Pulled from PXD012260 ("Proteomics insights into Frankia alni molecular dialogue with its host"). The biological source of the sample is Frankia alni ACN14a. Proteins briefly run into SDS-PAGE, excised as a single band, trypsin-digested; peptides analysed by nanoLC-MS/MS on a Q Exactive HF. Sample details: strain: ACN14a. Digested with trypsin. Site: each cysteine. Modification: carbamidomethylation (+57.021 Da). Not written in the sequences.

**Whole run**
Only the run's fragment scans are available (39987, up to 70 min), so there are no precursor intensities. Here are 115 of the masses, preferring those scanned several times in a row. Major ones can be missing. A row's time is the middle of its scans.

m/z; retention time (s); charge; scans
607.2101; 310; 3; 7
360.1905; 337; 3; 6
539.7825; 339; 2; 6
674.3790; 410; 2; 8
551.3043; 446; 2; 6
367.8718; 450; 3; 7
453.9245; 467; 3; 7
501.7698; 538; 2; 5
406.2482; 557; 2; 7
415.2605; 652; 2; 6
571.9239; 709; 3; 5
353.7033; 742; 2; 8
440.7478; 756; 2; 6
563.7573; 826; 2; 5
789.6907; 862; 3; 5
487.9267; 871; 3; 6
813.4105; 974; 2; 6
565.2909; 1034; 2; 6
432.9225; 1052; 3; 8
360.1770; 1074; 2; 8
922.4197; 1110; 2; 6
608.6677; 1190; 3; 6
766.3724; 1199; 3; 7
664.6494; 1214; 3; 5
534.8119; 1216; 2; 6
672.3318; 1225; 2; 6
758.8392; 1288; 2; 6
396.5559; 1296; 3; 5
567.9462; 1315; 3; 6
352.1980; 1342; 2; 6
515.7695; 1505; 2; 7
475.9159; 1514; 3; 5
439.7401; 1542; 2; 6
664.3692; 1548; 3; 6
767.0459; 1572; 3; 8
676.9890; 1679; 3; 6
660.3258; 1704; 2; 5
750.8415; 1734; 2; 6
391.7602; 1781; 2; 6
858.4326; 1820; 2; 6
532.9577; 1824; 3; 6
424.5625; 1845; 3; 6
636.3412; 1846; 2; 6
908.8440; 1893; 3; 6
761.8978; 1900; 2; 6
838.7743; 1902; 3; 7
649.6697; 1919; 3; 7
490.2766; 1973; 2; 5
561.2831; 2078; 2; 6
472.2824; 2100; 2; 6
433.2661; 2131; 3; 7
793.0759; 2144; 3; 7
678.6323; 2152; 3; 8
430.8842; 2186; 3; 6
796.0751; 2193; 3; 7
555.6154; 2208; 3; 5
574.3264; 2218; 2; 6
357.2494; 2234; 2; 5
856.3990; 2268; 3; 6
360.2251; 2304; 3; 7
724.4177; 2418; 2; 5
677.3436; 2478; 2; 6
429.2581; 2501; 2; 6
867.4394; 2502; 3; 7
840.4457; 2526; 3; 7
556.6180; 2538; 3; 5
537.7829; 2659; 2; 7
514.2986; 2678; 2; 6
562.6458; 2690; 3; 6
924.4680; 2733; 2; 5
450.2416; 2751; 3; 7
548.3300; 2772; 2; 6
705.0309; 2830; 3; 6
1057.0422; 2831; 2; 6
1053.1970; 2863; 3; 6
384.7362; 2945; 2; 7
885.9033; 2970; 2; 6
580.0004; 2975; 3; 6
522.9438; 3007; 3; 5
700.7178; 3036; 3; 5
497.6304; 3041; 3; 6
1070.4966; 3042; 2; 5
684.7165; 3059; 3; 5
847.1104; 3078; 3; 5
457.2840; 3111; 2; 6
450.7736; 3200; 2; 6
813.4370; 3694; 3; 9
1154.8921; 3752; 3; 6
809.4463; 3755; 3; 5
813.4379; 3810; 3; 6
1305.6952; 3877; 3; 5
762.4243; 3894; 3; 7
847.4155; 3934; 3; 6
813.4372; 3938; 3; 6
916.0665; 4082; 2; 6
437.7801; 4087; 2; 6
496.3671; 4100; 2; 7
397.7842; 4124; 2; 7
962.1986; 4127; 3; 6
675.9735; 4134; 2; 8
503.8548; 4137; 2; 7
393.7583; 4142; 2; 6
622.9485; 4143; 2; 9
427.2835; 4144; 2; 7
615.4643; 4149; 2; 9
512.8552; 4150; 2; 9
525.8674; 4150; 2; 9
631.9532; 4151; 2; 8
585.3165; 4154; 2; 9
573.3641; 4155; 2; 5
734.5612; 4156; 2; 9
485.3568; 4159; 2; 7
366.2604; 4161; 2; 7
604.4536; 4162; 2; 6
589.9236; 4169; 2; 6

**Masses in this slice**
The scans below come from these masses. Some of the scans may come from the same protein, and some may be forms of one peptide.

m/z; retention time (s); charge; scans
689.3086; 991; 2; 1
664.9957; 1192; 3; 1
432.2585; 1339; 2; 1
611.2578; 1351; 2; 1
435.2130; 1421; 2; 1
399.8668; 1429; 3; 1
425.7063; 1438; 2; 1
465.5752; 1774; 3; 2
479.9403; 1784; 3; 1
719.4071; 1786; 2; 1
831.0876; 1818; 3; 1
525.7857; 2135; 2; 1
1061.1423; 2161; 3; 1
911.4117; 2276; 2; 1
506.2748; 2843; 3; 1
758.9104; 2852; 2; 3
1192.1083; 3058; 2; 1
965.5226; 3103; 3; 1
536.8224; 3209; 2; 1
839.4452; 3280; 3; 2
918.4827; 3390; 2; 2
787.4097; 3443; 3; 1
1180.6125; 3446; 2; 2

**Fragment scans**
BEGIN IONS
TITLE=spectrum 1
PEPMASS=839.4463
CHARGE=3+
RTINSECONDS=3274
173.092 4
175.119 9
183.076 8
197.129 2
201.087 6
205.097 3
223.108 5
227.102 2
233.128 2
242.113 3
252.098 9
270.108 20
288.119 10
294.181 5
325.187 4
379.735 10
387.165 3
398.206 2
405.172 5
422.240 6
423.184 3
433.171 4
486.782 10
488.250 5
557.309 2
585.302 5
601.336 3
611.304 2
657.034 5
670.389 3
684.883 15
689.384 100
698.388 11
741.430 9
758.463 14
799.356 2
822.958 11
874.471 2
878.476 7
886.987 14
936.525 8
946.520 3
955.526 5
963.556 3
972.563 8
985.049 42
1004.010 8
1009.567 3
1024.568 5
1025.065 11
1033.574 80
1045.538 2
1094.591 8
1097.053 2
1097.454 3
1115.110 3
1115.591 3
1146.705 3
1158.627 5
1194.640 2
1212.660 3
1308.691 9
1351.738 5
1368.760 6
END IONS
Peak annotations:
175.119	y1
758.463	y6
379.735	y6++
972.563	y8
486.782	y8++
1158.627	y10
1368.760	y12
684.883	y12++
741.430	y13++
822.958	y14++
886.987	y15++
936.525	y16++
985.049	y17++
1033.574	y18++
1115.110	y19++
201.087	b2
288.119	b3
955.526	y8-NH3
1351.738	y12-NH3
878.476	y15-NH3++
1024.568	y18-H2O++
1025.065	y18-NH3++
183.076	b2-H2O
270.108	b3-H2O
433.171	b4-H2O
173.092	a2
197.129	int(PV)
294.181	int(PPV)
325.187	int(PVQ)
422.240	int(PPVQ)
488.250	int(PVQY)
585.302	int(PPVQY)
601.336	int(PVQYI)
611.304	int(PIADVD)
698.388	int(PPVQYI)
Shortlist:
#1 EASYPPVQYIPIADVDQSVLRR (confidence 99%)
From: DUF427 domain-containing protein (FRAAL0533, Q0RT93)

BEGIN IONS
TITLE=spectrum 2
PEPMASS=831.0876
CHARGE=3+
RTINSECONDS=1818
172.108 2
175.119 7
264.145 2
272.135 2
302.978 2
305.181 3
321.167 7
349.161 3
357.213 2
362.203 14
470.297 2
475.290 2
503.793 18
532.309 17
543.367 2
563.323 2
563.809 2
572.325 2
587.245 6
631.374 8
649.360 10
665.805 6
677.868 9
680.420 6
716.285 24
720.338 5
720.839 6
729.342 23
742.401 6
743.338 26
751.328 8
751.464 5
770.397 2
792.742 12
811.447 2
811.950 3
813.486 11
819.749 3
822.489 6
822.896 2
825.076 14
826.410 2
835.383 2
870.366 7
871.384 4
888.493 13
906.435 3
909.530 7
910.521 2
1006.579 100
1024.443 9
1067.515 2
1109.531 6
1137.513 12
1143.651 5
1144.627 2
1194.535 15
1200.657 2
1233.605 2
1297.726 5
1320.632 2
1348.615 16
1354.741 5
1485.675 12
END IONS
Peak annotations:
175.119	y1
543.367	y5
680.420	y6
751.464	y7
822.489	y8
909.530	y9
1006.579	y10
503.793	y10++
1143.651	y11
572.325	y11++
1200.657	y12
1297.726	y13
649.360	y13++
1354.741	y14
677.868	y14++
811.447	y17++
888.493	y19++
792.742	y24+++
272.135	b2
587.245	b5
716.285	b6
870.366	b8
1024.443	b10
1137.513	b11
1194.535	b12
1348.615	b14
1485.675	b15
743.338	b15++
835.383	b17++
906.435	b19++
563.323	y11-H2O++
563.809	y11-NH3++
665.805	b14-H2O++
1109.531	a11
825.076	parent-H2O+++
349.161	int(GPGH)
811.950	y17++ 13C
Shortlist:
#1 DRGEEEPGPGLGPGHPSAAHALLAR (confidence 99%)
From: Uncharacterized protein (FRAAL4514, Q0RH77)

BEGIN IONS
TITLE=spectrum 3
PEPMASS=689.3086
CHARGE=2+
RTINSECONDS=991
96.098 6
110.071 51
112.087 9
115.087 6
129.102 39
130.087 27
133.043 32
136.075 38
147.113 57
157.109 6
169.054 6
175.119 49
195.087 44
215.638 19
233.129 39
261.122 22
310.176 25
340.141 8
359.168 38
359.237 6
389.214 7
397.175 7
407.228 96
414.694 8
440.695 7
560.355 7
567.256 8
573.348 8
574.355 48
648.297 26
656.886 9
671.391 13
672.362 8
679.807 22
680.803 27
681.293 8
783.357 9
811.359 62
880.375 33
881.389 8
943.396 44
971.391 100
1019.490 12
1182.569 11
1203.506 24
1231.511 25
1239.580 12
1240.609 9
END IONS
Peak annotations:
147.113	y1
310.176	y2
407.228	y3
567.256	y4
359.168	b3
648.297	b6
811.359	b7
971.391	b8
1231.511	b10
129.102	y1-H2O
130.087	y1-NH3
1203.506	y10-H2O
397.175	b7-H2O++
943.396	a8
680.803	parent-NH3++
233.129	int(PY-CO)
261.122	int(PY)
112.087	imm R-NH3
133.043	imm C(cam)
136.075	imm Y
Shortlist:
#1 RSDTTSYCPYK (confidence 99%)
From: DUF427 domain-containing protein (FRAAL0533, Q0RT93)

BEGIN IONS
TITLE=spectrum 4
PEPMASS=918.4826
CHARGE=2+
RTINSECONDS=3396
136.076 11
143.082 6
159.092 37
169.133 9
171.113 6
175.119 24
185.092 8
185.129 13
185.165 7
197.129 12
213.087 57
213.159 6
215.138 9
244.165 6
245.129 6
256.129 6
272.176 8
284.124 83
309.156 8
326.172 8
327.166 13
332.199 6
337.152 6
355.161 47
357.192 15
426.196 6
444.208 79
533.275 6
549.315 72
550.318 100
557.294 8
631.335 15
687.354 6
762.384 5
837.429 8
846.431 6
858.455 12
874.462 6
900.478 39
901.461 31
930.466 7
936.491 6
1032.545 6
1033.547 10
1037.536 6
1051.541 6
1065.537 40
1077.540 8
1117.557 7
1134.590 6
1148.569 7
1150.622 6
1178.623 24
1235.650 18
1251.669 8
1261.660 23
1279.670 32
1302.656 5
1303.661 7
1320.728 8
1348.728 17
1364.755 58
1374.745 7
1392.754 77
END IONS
Peak annotations:
444.208	y5
557.294	y6
900.478	y9
185.129	b2
332.199	b3
837.429	b7
936.491	b8
1065.537	b9
533.275	b9++
1178.623	b10
1279.670	b11
1392.754	b12
143.082	y2-H2O
426.196	y5-H2O
1261.660	b11-H2O
631.335	b11-H2O++
1374.745	b12-H2O
1037.536	a9
1150.622	a10
1251.669	a11
1364.755	a12
284.124	int(PDA)
326.172	int(LPD)
355.161	int(PDAA)
136.076	imm Y
Shortlist:
#1 IAFYADRVEITLPDAAA (confidence 99%)
From: DUF427 domain-containing protein (FRAAL0533, Q0RT93)

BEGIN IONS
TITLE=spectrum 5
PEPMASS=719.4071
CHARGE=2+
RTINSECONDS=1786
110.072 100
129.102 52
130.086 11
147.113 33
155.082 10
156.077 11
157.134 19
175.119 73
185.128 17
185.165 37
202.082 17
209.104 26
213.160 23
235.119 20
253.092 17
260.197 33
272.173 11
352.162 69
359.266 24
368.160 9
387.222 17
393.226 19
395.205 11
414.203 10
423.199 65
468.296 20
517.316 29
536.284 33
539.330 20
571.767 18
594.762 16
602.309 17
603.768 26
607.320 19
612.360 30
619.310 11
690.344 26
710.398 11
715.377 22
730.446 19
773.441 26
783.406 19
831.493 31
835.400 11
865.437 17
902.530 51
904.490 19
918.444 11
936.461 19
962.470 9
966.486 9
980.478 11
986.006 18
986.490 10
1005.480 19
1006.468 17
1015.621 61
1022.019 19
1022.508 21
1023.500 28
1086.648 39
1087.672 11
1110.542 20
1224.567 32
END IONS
Peak annotations:
147.113	y1
260.197	y2
359.266	y3
730.446	y7
831.493	y8
902.530	y9
1015.621	y10
1086.648	y11
612.360	y12++
352.162	b3
423.199	b4
536.284	b5
607.320	b6
980.478	b10
129.102	y1-H2O
130.086	y1-NH3
962.470	b10-H2O
395.205	a4
710.398	parent-H2O++
157.134	int(AL-CO)
185.128	int(AL)
185.165	int(VL-CO)
209.104	int(HA)
213.160	int(VL)
253.092	int(DH)
393.226	int(HALA)
110.072	imm H
Shortlist:
#1 VDHALATGNTVVLK (confidence 99%)
From: Aldehyde dehydrogenase, an ethanol-utilization protein (Second step) (FRAAL2632, Q0RMH3)

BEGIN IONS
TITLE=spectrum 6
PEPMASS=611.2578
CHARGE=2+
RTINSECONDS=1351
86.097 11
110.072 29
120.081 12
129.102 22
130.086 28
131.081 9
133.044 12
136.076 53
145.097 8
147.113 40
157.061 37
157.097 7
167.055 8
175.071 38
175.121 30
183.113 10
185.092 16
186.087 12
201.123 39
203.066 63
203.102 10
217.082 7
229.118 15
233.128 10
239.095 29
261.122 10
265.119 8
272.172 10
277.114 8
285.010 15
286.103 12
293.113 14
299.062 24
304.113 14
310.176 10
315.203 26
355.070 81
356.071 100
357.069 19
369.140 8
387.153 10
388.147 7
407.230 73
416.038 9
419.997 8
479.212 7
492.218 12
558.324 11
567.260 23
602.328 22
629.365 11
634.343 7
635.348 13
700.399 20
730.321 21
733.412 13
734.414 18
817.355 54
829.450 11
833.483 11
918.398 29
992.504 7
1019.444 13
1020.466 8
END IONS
Compared with scan 3, this peptide measures about 156.10 Da lighter. Recurring here: that scan's y1, y2, y3 and y4. Moved by the same mass: scan 3's b3 to 203.066 (b2 here).
Peak annotations:
147.113	y1
310.176	y2
407.230	y3
567.260	y4
730.321	y5
817.355	y6
918.398	y7
1019.444	y8
203.066	b2
304.113	b3
129.102	y1-H2O
130.086	y1-NH3
286.103	b3-H2O
387.153	b4-H2O
175.071	a2
133.044	imm C(cam)
136.076	imm Y
Shortlist:
#1 SDTTSYCPYK (confidence 99%)
From: DUF427 domain-containing protein (FRAAL0533, Q0RT93)

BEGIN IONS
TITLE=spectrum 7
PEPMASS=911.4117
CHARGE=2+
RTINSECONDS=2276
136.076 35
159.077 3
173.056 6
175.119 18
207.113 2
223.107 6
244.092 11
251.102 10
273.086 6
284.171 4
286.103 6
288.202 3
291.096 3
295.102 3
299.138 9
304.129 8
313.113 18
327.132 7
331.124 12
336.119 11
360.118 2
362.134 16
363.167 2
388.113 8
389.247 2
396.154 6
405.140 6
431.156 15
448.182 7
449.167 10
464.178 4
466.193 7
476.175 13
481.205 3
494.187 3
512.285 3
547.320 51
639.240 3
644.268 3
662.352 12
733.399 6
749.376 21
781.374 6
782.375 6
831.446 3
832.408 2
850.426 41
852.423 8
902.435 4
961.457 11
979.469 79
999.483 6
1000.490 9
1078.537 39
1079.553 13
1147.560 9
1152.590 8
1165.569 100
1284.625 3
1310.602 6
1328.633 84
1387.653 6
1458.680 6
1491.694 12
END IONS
Peak annotations:
175.119	y1
288.202	y2
389.247	y3
547.320	y5
662.352	y6
749.376	y7
850.426	y8
979.469	y9
1078.537	y10
1165.569	y11
1328.633	y12
1491.694	y13
173.056	b2
244.092	b3
331.124	b4
494.187	b5
832.408	y8-H2O
961.457	y9-H2O
1147.560	y11-H2O
313.113	b4-H2O
476.175	b5-H2O
639.240	b6-H2O
466.193	a5
159.077	int(AS)
223.107	int(SY-CO)
251.102	int(SY)
299.138	int(YY-CO)
327.132	int(YY)
136.076	imm Y
Shortlist:
#1 GDASYYSVETSDGTTLR (confidence 99%)
From: DUF427 domain-containing protein (FRAAL0533, Q0RT93)

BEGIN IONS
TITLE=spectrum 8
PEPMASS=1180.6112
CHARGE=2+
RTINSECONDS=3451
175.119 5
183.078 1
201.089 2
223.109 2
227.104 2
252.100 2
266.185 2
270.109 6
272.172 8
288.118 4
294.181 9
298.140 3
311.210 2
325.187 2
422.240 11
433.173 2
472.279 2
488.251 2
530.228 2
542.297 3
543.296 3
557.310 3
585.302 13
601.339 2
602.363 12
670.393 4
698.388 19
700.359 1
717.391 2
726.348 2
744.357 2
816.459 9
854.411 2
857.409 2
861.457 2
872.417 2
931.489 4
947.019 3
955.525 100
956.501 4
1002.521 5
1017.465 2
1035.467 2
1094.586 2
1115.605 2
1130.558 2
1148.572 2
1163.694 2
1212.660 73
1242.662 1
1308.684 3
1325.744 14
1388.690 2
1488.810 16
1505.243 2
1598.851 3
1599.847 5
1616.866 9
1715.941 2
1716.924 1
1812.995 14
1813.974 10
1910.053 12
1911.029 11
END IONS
Relative to scan 1, the neutral mass is about 156.11 Da lighter. The peaks in common include scan 1's b2, b3 and y1. Shifted by that mass, divided by the ion's charge: that scan's y6 to 602.363 (y5 here), y8 to 816.459 (y7 here), y10 to 1002.521 (y9 here), y12 to 1212.660 (y11 here), y18++ to 955.525 (y17++ here).
Peak annotations:
175.119	y1
602.363	y5
717.391	y6
816.459	y7
931.489	y8
1002.521	y9
1115.605	y10
1212.660	y11
1325.744	y12
1488.810	y13
1616.866	y14
1715.941	y15
1812.995	y16
1910.053	y17
955.525	y17++
201.089	b2
288.118	b3
744.357	b7
872.417	b8
1148.572	b10
700.359	y6-NH3
1598.851	y14-H2O
1599.847	y14-NH3
947.019	y17-NH3++
183.078	b2-H2O
270.109	b3-H2O
433.173	b4-H2O
530.228	b5-H2O
726.348	b7-H2O
854.411	b8-H2O
1017.465	b9-H2O
1130.558	b10-H2O
294.181	int(PPV)
325.187	int(PVQ)
422.240	int(PPVQ)
488.251	int(PVQY)
585.302	int(PPVQY)
601.339	int(PVQYI)
698.388	int(PPVQYI)
Shortlist:
#1 EASYPPVQYIPIADVDQSVLR (confidence 99%)
From: DUF427 domain-containing protein (FRAAL0533, Q0RT93)

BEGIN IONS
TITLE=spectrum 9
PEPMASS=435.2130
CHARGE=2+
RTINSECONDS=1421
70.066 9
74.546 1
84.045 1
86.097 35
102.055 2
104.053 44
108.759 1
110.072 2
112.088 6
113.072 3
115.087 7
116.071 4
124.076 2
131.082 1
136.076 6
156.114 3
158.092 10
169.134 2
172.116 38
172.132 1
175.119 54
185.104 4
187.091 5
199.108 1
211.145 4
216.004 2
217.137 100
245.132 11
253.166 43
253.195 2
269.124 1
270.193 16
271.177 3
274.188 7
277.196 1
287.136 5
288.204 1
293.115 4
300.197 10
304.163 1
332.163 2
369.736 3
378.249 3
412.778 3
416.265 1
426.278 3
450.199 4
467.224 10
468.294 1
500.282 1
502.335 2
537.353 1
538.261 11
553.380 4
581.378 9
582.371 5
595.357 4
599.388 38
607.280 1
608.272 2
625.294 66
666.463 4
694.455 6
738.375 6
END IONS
Peak annotations:
175.119	y1
304.163	y2
467.224	y3
538.261	y4
625.294	y5
738.375	y6
245.132	b2
332.163	b3
158.092	y1-NH3
287.136	y2-NH3
450.199	y3-NH3
607.280	y5-H2O
608.272	y5-NH3
217.137	a2
293.115	int(YE)
84.045	imm E-H2O
86.097	imm L/I
102.055	imm E
104.053	imm M
112.088	imm R-NH3
136.076	imm Y
Shortlist:
#1 MLSAYER (confidence 99%)
From: Ribose/galactose isomerase (FRAAL1862, Q0RPL9)
Apparently also in the isolation window: LRPTILR (2+), giving b2 270.193, y2 288.204, b4 468.294, y4 502.335, b5 581.378, y5 599.388

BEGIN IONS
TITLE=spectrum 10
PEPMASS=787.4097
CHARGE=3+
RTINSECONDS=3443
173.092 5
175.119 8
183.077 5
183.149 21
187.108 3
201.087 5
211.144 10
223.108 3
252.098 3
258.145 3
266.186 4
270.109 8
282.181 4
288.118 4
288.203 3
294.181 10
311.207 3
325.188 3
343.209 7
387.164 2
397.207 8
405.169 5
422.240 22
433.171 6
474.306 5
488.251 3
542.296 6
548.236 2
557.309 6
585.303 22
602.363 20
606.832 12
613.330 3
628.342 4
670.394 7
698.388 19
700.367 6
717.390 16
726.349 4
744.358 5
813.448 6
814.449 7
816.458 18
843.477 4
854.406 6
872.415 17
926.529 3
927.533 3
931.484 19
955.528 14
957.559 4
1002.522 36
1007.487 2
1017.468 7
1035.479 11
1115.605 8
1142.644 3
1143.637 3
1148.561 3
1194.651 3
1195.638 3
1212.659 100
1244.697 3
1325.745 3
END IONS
Same neutral mass as scan 8, at another charge and at about the same time. Shared peaks include that scan's y6, y7, y8, y9, y10, y11, y12 and y17++.
Peak annotations:
175.119	y1
288.203	y2
474.306	y4
602.363	y5
717.390	y6
816.458	y7
931.484	y8
1002.522	y9
1115.605	y10
1212.659	y11
606.832	y11++
1325.745	y12
955.528	y17++
201.087	b2
288.118	b3
548.236	b5
744.358	b7
872.415	b8
1035.479	b9
1148.561	b10
700.367	y6-NH3
1194.651	y11-H2O
1195.638	y11-NH3
183.077	b2-H2O
270.109	b3-H2O
433.171	b4-H2O
726.349	b7-H2O
854.406	b8-H2O
1017.468	b9-H2O
173.092	a2
1007.487	a9
183.149	int(IP-CO)
187.108	int(SV)
211.144	int(IP)
282.181	int(PIA)
294.181	int(PPV)
325.188	int(PVQ)
397.207	int(PIAD)
422.240	int(PPVQ)
488.251	int(PVQY)
585.303	int(PPVQY)
698.388	int(PPVQYI)
Shortlist:
#1 EASYPPVQYIPIADVDQSVLR (confidence 99%)
From: DUF427 domain-containing protein (FRAAL0533, Q0RT93)

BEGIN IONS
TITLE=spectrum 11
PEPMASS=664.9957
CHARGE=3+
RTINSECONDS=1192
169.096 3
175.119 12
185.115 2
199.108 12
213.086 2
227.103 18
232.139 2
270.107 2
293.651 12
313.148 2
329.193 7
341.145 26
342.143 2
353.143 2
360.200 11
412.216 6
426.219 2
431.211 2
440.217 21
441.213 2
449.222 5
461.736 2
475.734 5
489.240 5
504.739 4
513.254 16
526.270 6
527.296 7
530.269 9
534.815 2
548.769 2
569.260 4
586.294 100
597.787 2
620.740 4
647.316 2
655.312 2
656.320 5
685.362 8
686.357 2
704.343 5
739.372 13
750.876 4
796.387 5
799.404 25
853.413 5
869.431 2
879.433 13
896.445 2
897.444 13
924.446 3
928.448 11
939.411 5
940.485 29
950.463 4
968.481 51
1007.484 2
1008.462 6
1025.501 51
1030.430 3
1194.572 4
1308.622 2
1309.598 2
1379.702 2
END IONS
Peak annotations:
175.119	y1
232.139	y2
360.200	y3
489.240	y4
586.294	y5
293.651	y5++
685.362	y6
799.404	y7
928.448	y8
1025.501	y9
513.254	y9++
548.769	y10++
329.193	b3
527.296	b5
739.372	b7
796.387	b8
897.444	b9
449.222	b9++
968.481	b10
1194.572	b12
597.787	b12++
1308.622	b13
704.343	b14++
569.260	y5-NH3
1007.484	y9-H2O
1008.462	y9-NH3
504.739	y9-NH3++
879.433	b9-H2O
440.217	b9-H2O++
950.463	b10-H2O
475.734	b10-H2O++
940.485	a10
169.096	int(AP)
199.108	int(PT)
213.086	int(PD)
227.103	int(PE)
270.107	int(PDG)
341.145	int(PEN)
Shortlist:
#1 ATRPTPDGTAPENVPEQGR (confidence 99%)
From: Histidine kinase/HSP90-like ATPase domain-containing protein (FRAAL6723, Q0RB42)

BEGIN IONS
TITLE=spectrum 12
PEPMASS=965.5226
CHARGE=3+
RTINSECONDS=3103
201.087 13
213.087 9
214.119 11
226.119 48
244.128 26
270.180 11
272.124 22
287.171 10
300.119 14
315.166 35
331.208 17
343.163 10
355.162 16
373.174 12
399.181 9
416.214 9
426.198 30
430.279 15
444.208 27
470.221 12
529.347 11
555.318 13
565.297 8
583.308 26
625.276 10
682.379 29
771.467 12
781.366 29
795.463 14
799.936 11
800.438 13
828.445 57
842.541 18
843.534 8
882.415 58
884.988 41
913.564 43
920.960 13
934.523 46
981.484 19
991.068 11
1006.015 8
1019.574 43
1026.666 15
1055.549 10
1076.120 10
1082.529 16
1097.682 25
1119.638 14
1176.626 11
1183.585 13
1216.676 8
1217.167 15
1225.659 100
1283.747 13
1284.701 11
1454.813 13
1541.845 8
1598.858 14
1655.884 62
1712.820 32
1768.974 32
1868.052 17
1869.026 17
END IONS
Peak annotations:
331.208	y3
430.279	y4
529.347	y5
913.564	y9
1097.682	y11
1283.747	y13
1454.813	y15
1541.845	y16
1598.858	y17
799.936	y17++
1655.884	y18
828.445	y18++
1768.974	y19
884.988	y19++
1868.052	y20
934.523	y20++
991.068	y21++
1019.574	y22++
1076.120	y23++
1119.638	y24++
1225.659	y26++
244.128	b3
315.166	b4
444.208	b5
1216.676	y26-H2O++
1217.167	y26-NH3++
226.119	b3-H2O
426.198	b5-H2O
287.171	a4
416.214	a5
201.087	int(AE)
213.087	int(PD)
270.180	int(GIV)
272.124	int(AAE)
300.119	int(PDS)
373.174	int(TAAE)
583.308	int(PDSLGI)
800.438	y17++ 13C
Shortlist:
#1 ATAAEPDSLGIVIGGSGNGEAIAANKVVGVR with an M+1 precursor (confidence 99%)
From: Ribose/galactose isomerase (FRAAL1862, Q0RPL9)

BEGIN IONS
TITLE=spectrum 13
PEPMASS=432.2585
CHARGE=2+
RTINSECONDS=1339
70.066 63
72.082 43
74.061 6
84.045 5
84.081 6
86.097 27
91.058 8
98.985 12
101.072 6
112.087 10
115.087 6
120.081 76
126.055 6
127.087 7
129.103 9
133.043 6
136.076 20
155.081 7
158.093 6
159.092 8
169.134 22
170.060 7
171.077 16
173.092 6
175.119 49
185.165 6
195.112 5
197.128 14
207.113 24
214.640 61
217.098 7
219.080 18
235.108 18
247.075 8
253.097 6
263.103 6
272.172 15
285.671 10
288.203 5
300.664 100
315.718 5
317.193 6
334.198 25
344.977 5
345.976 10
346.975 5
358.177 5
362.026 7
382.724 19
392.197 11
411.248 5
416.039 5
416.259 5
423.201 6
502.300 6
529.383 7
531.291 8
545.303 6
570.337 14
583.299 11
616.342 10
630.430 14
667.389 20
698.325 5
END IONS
Peak annotations:
175.119	y1
288.203	y2
416.259	y4
570.337	y6
285.671	y6++
667.389	y7
334.198	y7++
382.724	y8++
197.128	b2
158.093	y1-NH3
169.134	a2
70.066	imm P
72.082	imm V
86.097	imm L/I
112.087	imm R-NH3
Shortlist:
#1 VPPPGAGLR (confidence 99%)
From: Uncharacterized protein (FRAAL4514, Q0RH77)

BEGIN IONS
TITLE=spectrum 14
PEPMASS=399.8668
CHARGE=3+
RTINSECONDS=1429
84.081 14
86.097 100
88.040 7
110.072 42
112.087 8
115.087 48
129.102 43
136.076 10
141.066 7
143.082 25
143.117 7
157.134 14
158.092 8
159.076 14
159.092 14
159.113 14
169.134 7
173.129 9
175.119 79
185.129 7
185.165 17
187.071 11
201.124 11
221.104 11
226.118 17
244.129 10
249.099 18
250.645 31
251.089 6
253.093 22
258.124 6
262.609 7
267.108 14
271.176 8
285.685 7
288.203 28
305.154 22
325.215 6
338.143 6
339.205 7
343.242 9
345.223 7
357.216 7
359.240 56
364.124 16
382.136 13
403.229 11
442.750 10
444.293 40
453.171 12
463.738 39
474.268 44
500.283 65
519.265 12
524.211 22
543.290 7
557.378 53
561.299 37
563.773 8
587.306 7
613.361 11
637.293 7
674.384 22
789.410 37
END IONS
Peak annotations:
175.119	y1
288.203	y2
359.240	y3
474.268	y4
561.299	y5
674.384	y6
789.410	y7
463.738	y8++
563.773	y10++
143.082	b2
524.211	b5
262.609	b5++
637.293	b6
158.092	y1-NH3
271.176	y2-NH3
543.290	y5-H2O
115.087	a2
244.129	a3
157.134	int(AI-CO)
159.076	int(DA-CO)
173.129	int(LS-CO)
185.129	int(AI)
187.071	int(DA)
201.124	int(LS)
249.099	int(EH-H2O)
253.093	int(HD)
267.108	int(EH)
338.143	int(AEH)
364.124	int(EHD-H2O)
382.136	int(EHD)
453.171	int(AEHD)
86.097	imm L/I
88.040	imm D
110.072	imm H
112.087	imm R-NH3
Shortlist:
#1 AAEHDLSDAIR (confidence 99%)
From: Uncharacterized protein (FRAAL4514, Q0RH77)

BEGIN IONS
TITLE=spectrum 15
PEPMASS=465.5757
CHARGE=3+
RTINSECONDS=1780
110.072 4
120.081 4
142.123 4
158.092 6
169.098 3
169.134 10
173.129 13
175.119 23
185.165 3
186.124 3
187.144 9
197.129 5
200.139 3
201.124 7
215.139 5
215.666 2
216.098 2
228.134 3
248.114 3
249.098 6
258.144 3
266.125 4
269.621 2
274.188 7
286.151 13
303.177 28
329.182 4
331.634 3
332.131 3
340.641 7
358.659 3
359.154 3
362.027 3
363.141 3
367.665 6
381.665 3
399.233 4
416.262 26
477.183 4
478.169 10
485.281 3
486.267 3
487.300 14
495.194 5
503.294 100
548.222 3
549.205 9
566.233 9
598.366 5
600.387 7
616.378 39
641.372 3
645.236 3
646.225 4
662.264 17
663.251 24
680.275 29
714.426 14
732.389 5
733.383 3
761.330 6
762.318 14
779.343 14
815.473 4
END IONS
Peak annotations:
175.119	y1
303.177	y3
416.262	y4
503.294	y5
616.378	y6
266.125	b2
495.194	b4
566.233	b5
680.275	b6
340.641	b6++
779.343	b7
158.092	y1-NH3
286.151	y3-NH3
399.233	y4-NH3
485.281	y5-H2O
486.267	y5-NH3
598.366	y6-H2O
248.114	b2-H2O
249.098	b2-NH3
363.141	b3-NH3
477.183	b4-H2O
478.169	b4-NH3
548.222	b5-H2O
549.205	b5-NH3
662.264	b6-H2O
663.251	b6-NH3
331.634	b6-H2O++
332.131	b6-NH3++
761.330	b7-H2O
762.318	b7-NH3
381.665	b7-NH3++
173.129	int(LS-CO)
201.124	int(LS)
258.144	int(SLG)
329.182	int(SLGA)
110.072	imm H
Shortlist:
#1 QHNDANVLSLGAR (confidence 99%)
From: Ribose/galactose isomerase (FRAAL1862, Q0RPL9)

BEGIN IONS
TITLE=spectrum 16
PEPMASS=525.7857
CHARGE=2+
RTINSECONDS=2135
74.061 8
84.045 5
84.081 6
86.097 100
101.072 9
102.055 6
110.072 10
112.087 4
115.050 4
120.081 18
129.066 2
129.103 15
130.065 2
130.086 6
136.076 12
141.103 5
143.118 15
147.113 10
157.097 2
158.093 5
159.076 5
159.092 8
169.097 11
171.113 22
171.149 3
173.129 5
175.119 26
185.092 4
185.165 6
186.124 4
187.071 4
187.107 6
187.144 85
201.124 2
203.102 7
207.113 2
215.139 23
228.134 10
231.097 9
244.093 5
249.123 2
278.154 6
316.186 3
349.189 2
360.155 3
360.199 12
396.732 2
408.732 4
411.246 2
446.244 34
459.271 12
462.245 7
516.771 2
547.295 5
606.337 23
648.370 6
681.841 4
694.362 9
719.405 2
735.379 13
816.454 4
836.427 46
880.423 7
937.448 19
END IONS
Peak annotations:
175.119	y1
360.199	y3
459.271	y4
606.337	y5
735.379	y6
836.427	y7
215.139	b2
316.186	b3
158.093	y1-NH3
74.061	a1
187.144	a2
129.103	int(VG-CO)
157.097	int(VG)
203.102	int(TE-CO)
231.097	int(TE)
84.045	imm E-H2O
86.097	imm L/I
101.072	imm Q
102.055	imm E
112.087	imm R-NH3
120.081	imm F
Shortlist:
#1 TLTEFVGQR (confidence 90%)
From: Holliday junction branch migration complex subunit RuvB (ruvB, Q0RNU6)
Apparently also in the isolation window: LGGEFTPAMK (2+), giving y1 147.113, b2 171.113, b3 228.134, y2 278.154, y3 349.189, y4 446.244, y6 694.362, y8 880.423, y9 937.448

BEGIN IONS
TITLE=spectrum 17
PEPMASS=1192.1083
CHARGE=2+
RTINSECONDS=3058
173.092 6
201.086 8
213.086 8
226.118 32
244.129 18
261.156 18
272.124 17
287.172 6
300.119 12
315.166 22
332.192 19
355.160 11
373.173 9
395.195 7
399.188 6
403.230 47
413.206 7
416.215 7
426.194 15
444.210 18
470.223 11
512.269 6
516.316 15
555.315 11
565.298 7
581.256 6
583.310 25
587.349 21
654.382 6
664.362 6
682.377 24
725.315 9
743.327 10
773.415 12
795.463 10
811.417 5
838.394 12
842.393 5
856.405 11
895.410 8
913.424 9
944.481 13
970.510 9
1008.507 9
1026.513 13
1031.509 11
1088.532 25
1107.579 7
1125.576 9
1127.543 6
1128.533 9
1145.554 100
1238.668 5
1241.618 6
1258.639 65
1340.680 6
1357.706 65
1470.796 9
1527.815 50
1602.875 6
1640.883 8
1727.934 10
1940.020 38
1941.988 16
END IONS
Peak annotations:
261.156	y2
332.192	y3
403.230	y4
516.316	y5
587.349	y6
773.415	y8
944.481	y10
1031.509	y11
1088.532	y12
1145.554	y13
1258.639	y14
1357.706	y15
1470.796	y16
1527.815	y17
1640.883	y18
1727.934	y19
1940.020	y21
970.510	y21++
173.092	b2
244.129	b3
315.166	b4
444.210	b5
743.327	b8
856.405	b9
913.424	b10
1026.513	b11
1125.576	b12
1238.668	b13
1127.543	y13-H2O
1128.533	y13-NH3
1241.618	y14-NH3
1340.680	y15-NH3
226.118	b3-H2O
426.194	b5-H2O
725.315	b8-H2O
838.394	b9-H2O
895.410	b10-H2O
1008.507	b11-H2O
1107.579	b12-H2O
287.172	a4
416.215	a5
201.086	int(AE)
213.086	int(PD)
272.124	int(AAE)
300.119	int(PDS)
373.173	int(TAAE)
413.206	int(PDSL)
470.223	int(PDSLG)
583.310	int(PDSLGI)
Shortlist:
#1 ATAAEPDSLGIVIGGSGNGEAIAANK (confidence 99%)
From: Ribose/galactose isomerase (FRAAL1862, Q0RPL9)

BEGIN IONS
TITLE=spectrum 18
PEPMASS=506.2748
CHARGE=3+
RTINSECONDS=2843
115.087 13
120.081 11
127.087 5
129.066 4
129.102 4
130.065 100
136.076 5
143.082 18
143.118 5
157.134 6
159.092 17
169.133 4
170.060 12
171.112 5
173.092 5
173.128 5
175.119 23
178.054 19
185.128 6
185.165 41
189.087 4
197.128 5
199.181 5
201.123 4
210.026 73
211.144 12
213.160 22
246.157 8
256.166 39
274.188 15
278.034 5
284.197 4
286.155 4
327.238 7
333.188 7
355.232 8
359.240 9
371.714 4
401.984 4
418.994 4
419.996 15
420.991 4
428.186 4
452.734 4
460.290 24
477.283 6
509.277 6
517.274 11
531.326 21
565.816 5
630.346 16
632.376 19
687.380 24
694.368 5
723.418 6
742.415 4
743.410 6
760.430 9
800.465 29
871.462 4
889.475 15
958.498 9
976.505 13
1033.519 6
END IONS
Peak annotations:
175.119	y1
246.157	y2
359.240	y3
460.290	y4
531.326	y5
632.376	y6
760.430	y7
889.475	y8
976.505	y9
143.082	b2
256.166	b3
355.232	b4
742.415	y7-H2O
743.410	y7-NH3
371.714	y7-H2O++
871.462	y8-H2O
958.498	y9-H2O
115.087	a2
327.238	a4
284.197	int(ALV)
159.092	imm W
Shortlist:
#1 AALVWSEQTATLAR (confidence 99%)
From: Ribose/galactose isomerase (FRAAL1862, Q0RPL9)

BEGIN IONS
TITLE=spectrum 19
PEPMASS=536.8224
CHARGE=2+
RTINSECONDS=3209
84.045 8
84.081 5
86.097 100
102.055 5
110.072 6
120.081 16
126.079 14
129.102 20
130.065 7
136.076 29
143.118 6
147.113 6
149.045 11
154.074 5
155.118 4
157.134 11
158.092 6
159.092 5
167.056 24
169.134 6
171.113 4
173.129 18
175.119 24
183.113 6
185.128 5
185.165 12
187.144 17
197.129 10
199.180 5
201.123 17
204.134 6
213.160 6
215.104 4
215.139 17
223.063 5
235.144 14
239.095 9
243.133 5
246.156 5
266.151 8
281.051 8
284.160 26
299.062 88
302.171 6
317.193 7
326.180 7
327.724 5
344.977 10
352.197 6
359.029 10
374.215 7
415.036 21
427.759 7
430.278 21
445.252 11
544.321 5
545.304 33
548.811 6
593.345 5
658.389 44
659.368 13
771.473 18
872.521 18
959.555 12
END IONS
Peak annotations:
175.119	y1
246.156	y2
317.193	y3
430.278	y4
545.304	y5
658.389	y6
771.473	y7
872.521	y8
959.555	y9
201.123	b2
302.171	b3
158.092	y1-NH3
427.759	y8-H2O++
183.113	b2-H2O
284.160	b3-H2O
173.129	a2
157.134	int(LA-CO)
185.128	int(LA)
187.144	int(TL-CO)
197.129	int(TL-H2O)
215.139	int(TL)
86.097	imm L/I
Shortlist:
#1 LSTLLDLAAR (confidence 99%)
From: Uncharacterized protein (FRAAL4514, Q0RH77)

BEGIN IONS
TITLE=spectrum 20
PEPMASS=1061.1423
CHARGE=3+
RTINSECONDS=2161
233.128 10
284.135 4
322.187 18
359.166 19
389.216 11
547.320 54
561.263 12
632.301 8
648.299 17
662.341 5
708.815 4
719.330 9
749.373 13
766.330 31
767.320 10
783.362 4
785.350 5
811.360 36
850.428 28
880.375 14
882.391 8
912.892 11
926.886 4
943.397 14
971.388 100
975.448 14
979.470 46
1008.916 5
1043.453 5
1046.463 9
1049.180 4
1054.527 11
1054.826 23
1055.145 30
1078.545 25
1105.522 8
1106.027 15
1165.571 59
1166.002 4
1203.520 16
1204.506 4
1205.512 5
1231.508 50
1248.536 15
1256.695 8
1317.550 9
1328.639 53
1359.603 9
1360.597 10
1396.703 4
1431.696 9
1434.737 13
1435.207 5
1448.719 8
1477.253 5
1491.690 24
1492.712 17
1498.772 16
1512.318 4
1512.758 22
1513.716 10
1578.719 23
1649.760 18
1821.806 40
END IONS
Peak annotations:
547.320	y5
662.341	y6
749.373	y7
850.428	y8
979.470	y9
1078.545	y10
1165.571	y11
1328.639	y12
1491.690	y13
1578.719	y14
1649.760	y15
1821.806	y17
975.448	y18++
1105.522	y20++
359.166	b3
561.263	b5
648.299	b6
811.360	b7
971.388	b8
1231.508	b10
1359.603	b11
708.815	b12++
766.330	b13++
926.886	b16++
1166.002	b20++
1317.550	b23++
783.362	a7
943.397	a8
1055.145	parent-NH3+++
389.216	int(PYK)
632.301	int(PYKGDA)
1106.027	y20++ 13C
1360.597	b11 13C
Shortlist:
#1 RSDTTSYCPYKGDASYYSVETSDGTTLR with an M+1 precursor (confidence 99%)
From: DUF427 domain-containing protein (FRAAL0533, Q0RT93)

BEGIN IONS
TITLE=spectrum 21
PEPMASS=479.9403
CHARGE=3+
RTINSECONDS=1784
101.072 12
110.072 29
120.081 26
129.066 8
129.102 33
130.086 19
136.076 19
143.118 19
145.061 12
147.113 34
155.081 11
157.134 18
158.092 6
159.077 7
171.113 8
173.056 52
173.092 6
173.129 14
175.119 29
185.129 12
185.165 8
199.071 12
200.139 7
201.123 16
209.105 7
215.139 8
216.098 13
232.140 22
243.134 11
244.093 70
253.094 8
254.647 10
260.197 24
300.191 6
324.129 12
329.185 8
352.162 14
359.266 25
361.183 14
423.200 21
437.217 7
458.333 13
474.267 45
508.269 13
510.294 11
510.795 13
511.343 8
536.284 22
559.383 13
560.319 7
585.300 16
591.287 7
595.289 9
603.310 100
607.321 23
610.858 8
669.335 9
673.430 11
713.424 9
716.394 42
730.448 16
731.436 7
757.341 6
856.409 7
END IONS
Same neutral mass as scan 5, at another charge and at about the same time. The peaks in common include that scan's b3, b4, b5, b6, y1, y2, y3 and y7.
Peak annotations:
147.113	y1
260.197	y2
359.266	y3
458.333	y4
559.383	y5
673.430	y6
730.448	y7
352.162	b3
423.200	b4
536.284	b5
607.321	b6
129.102	y1-H2O
130.086	y1-NH3
713.424	y7-NH3
474.267	parent-NH3+++
300.191	int(TVV)
324.129	int(DHA)
437.217	int(DHAL)
110.072	imm H
Shortlist:
#1 VDHALATGNTVVLK (confidence 99%)
From: Aldehyde dehydrogenase, an ethanol-utilization protein (Second step) (FRAAL2632, Q0RMH3)
Apparently also in the isolation window: DGAIEIEGR (2+), giving b2 173.056, y1 175.119, y2 232.140, b3 244.093, y3 361.183, y5 603.310, y6 716.394

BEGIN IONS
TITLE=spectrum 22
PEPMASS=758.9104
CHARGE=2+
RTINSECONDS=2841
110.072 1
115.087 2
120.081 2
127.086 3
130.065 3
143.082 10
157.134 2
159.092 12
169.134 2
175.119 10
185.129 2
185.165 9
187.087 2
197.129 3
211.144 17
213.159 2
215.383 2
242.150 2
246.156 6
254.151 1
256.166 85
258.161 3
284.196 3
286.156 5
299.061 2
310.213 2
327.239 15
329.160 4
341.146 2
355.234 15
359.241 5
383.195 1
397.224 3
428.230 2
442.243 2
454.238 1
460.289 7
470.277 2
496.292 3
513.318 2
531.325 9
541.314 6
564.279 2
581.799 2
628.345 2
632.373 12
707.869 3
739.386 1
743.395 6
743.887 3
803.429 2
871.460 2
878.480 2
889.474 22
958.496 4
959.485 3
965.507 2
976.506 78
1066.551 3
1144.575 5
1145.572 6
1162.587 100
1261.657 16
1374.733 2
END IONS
The same neutral mass as scan 18, at another charge and at about the same time. The peaks in common include scan 18's y1, y2, y3, y4, y5, y6, y8 and y9.
Peak annotations:
175.119	y1
246.156	y2
359.241	y3
460.289	y4
531.325	y5
632.373	y6
889.474	y8
976.506	y9
1162.587	y10
581.799	y10++
1261.657	y11
1374.733	y12
143.082	b2
256.166	b3
355.234	b4
541.314	b5
628.345	b6
513.318	y5-H2O
871.460	y8-H2O
958.496	y9-H2O
959.485	y9-NH3
1144.575	y10-H2O
115.087	a2
327.239	a4
157.134	int(AL-CO)
185.129	int(AL)
185.165	int(LV-CO)
213.159	int(LV)
258.161	int(VW-CO)
284.196	int(ALV)
286.156	int(VW)
470.277	int(ALVW)
159.092	imm W
1145.572	y10-H2O 13C
Shortlist:
#1 AALVWSEQTATLAR (confidence 99%)
From: Ribose/galactose isomerase (FRAAL1862, Q0RPL9)

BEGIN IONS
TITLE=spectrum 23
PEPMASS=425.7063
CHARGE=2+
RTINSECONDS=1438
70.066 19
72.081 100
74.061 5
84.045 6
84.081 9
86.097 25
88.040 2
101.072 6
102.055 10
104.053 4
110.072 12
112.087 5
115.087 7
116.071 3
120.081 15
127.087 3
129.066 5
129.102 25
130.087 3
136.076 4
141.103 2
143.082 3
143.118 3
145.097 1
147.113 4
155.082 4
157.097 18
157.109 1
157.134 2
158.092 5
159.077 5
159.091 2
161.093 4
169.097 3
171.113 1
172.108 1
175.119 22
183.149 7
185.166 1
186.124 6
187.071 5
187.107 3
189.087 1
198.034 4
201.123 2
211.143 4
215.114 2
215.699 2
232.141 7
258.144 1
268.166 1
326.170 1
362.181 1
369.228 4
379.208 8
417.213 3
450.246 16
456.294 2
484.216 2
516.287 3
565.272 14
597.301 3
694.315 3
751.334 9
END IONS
Peak annotations:
175.119	y1
232.141	y2
379.208	y3
450.246	y4
565.272	y5
694.315	y6
751.334	y7
157.097	b2
157.109	y1-H2O
158.092	y1-NH3
215.114	y2-NH3
362.181	y3-NH3
129.102	a2
258.144	a3
159.077	int(GE-CO)
187.071	int(GE)
72.081	imm V
84.045	imm E-H2O
88.040	imm D
102.055	imm E
112.087	imm R-NH3
120.081	imm F
Shortlist:
#1 VGEDAFGR (confidence 99%)
From: Ribokinase (rbsK, Q0RIR1)

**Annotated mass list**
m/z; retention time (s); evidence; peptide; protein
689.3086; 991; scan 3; RSDTTSYCPYK; DUF427 domain-containing protein (Q0RT93)
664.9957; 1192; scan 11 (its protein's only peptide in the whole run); ATRPTPDGTAPENVPEQGR; Histidine kinase/HSP90-like ATPase domain-containing protein (Q0RB42) (rests on one peptide)
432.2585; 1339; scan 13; VPPPGAGLR; Uncharacterized protein (Q0RH77)
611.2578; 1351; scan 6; SDTTSYCPYK; DUF427 domain-containing protein (Q0RT93)
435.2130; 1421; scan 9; MLSAYER; Ribose/galactose isomerase (Q0RPL9)
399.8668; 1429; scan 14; AAEHDLSDAIR; Uncharacterized protein (Q0RH77)
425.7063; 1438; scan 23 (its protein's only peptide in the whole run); VGEDAFGR; rbsK (rests on one peptide)
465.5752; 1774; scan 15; QHNDANVLSLGAR; Ribose/galactose isomerase (Q0RPL9)
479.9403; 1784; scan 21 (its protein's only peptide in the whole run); VDHALATGNTVVLK; Aldehyde dehydrogenase, an ethanol-utilization protein (Second step) (Q0RMH3) (rests on one peptide)
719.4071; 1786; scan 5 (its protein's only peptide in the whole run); VDHALATGNTVVLK; Aldehyde dehydrogenase, an ethanol-utilization protein (Second step) (Q0RMH3) (rests on one peptide)
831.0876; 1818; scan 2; DRGEEEPGPGLGPGHPSAAHALLAR; Uncharacterized protein (Q0RH77)
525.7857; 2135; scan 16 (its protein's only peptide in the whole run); TLTEFVGQR; ruvB (rests on one peptide)
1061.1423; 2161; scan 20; RSDTTSYCPYKGDASYYSVETSDGTTLR with an M+1 precursor; DUF427 domain-containing protein (Q0RT93)
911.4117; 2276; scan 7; GDASYYSVETSDGTTLR; DUF427 domain-containing protein (Q0RT93)
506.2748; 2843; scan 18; AALVWSEQTATLAR; Ribose/galactose isomerase (Q0RPL9)
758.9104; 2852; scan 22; AALVWSEQTATLAR; Ribose/galactose isomerase (Q0RPL9)
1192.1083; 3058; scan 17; ATAAEPDSLGIVIGGSGNGEAIAANK; Ribose/galactose isomerase (Q0RPL9)
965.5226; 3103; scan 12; ATAAEPDSLGIVIGGSGNGEAIAANKVVGVR with an M+1 precursor; Ribose/galactose isomerase (Q0RPL9)
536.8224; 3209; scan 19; LSTLLDLAAR; Uncharacterized protein (Q0RH77)
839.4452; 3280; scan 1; EASYPPVQYIPIADVDQSVLRR; DUF427 domain-containing protein (Q0RT93)
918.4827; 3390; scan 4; IAFYADRVEITLPDAAA; DUF427 domain-containing protein (Q0RT93)
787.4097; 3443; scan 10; EASYPPVQYIPIADVDQSVLR; DUF427 domain-containing protein (Q0RT93)
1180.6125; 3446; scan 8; EASYPPVQYIPIADVDQSVLR; DUF427 domain-containing protein (Q0RT93)

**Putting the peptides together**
- Scans 1, 3, 4, 6, 7, 8, 10 and 20: 7 peptides of DUF427 domain-containing protein (FRAAL0533, Q0RT93). These scans cover residues 21-69 and 89-105 of its 105 residues.
- Scans 2, 13, 14 and 19: 4 peptides of Uncharacterized protein (FRAAL4514, Q0RH77). These scans cover residues 137-156, 180-204 and 208-217 of its 264 residues.
- Scans 9, 12, 15, 17, 18 and 22: 5 peptides of Ribose/galactose isomerase (FRAAL1862, Q0RPL9). These scans cover residues 31-88 and 119-125 of its 140 residues.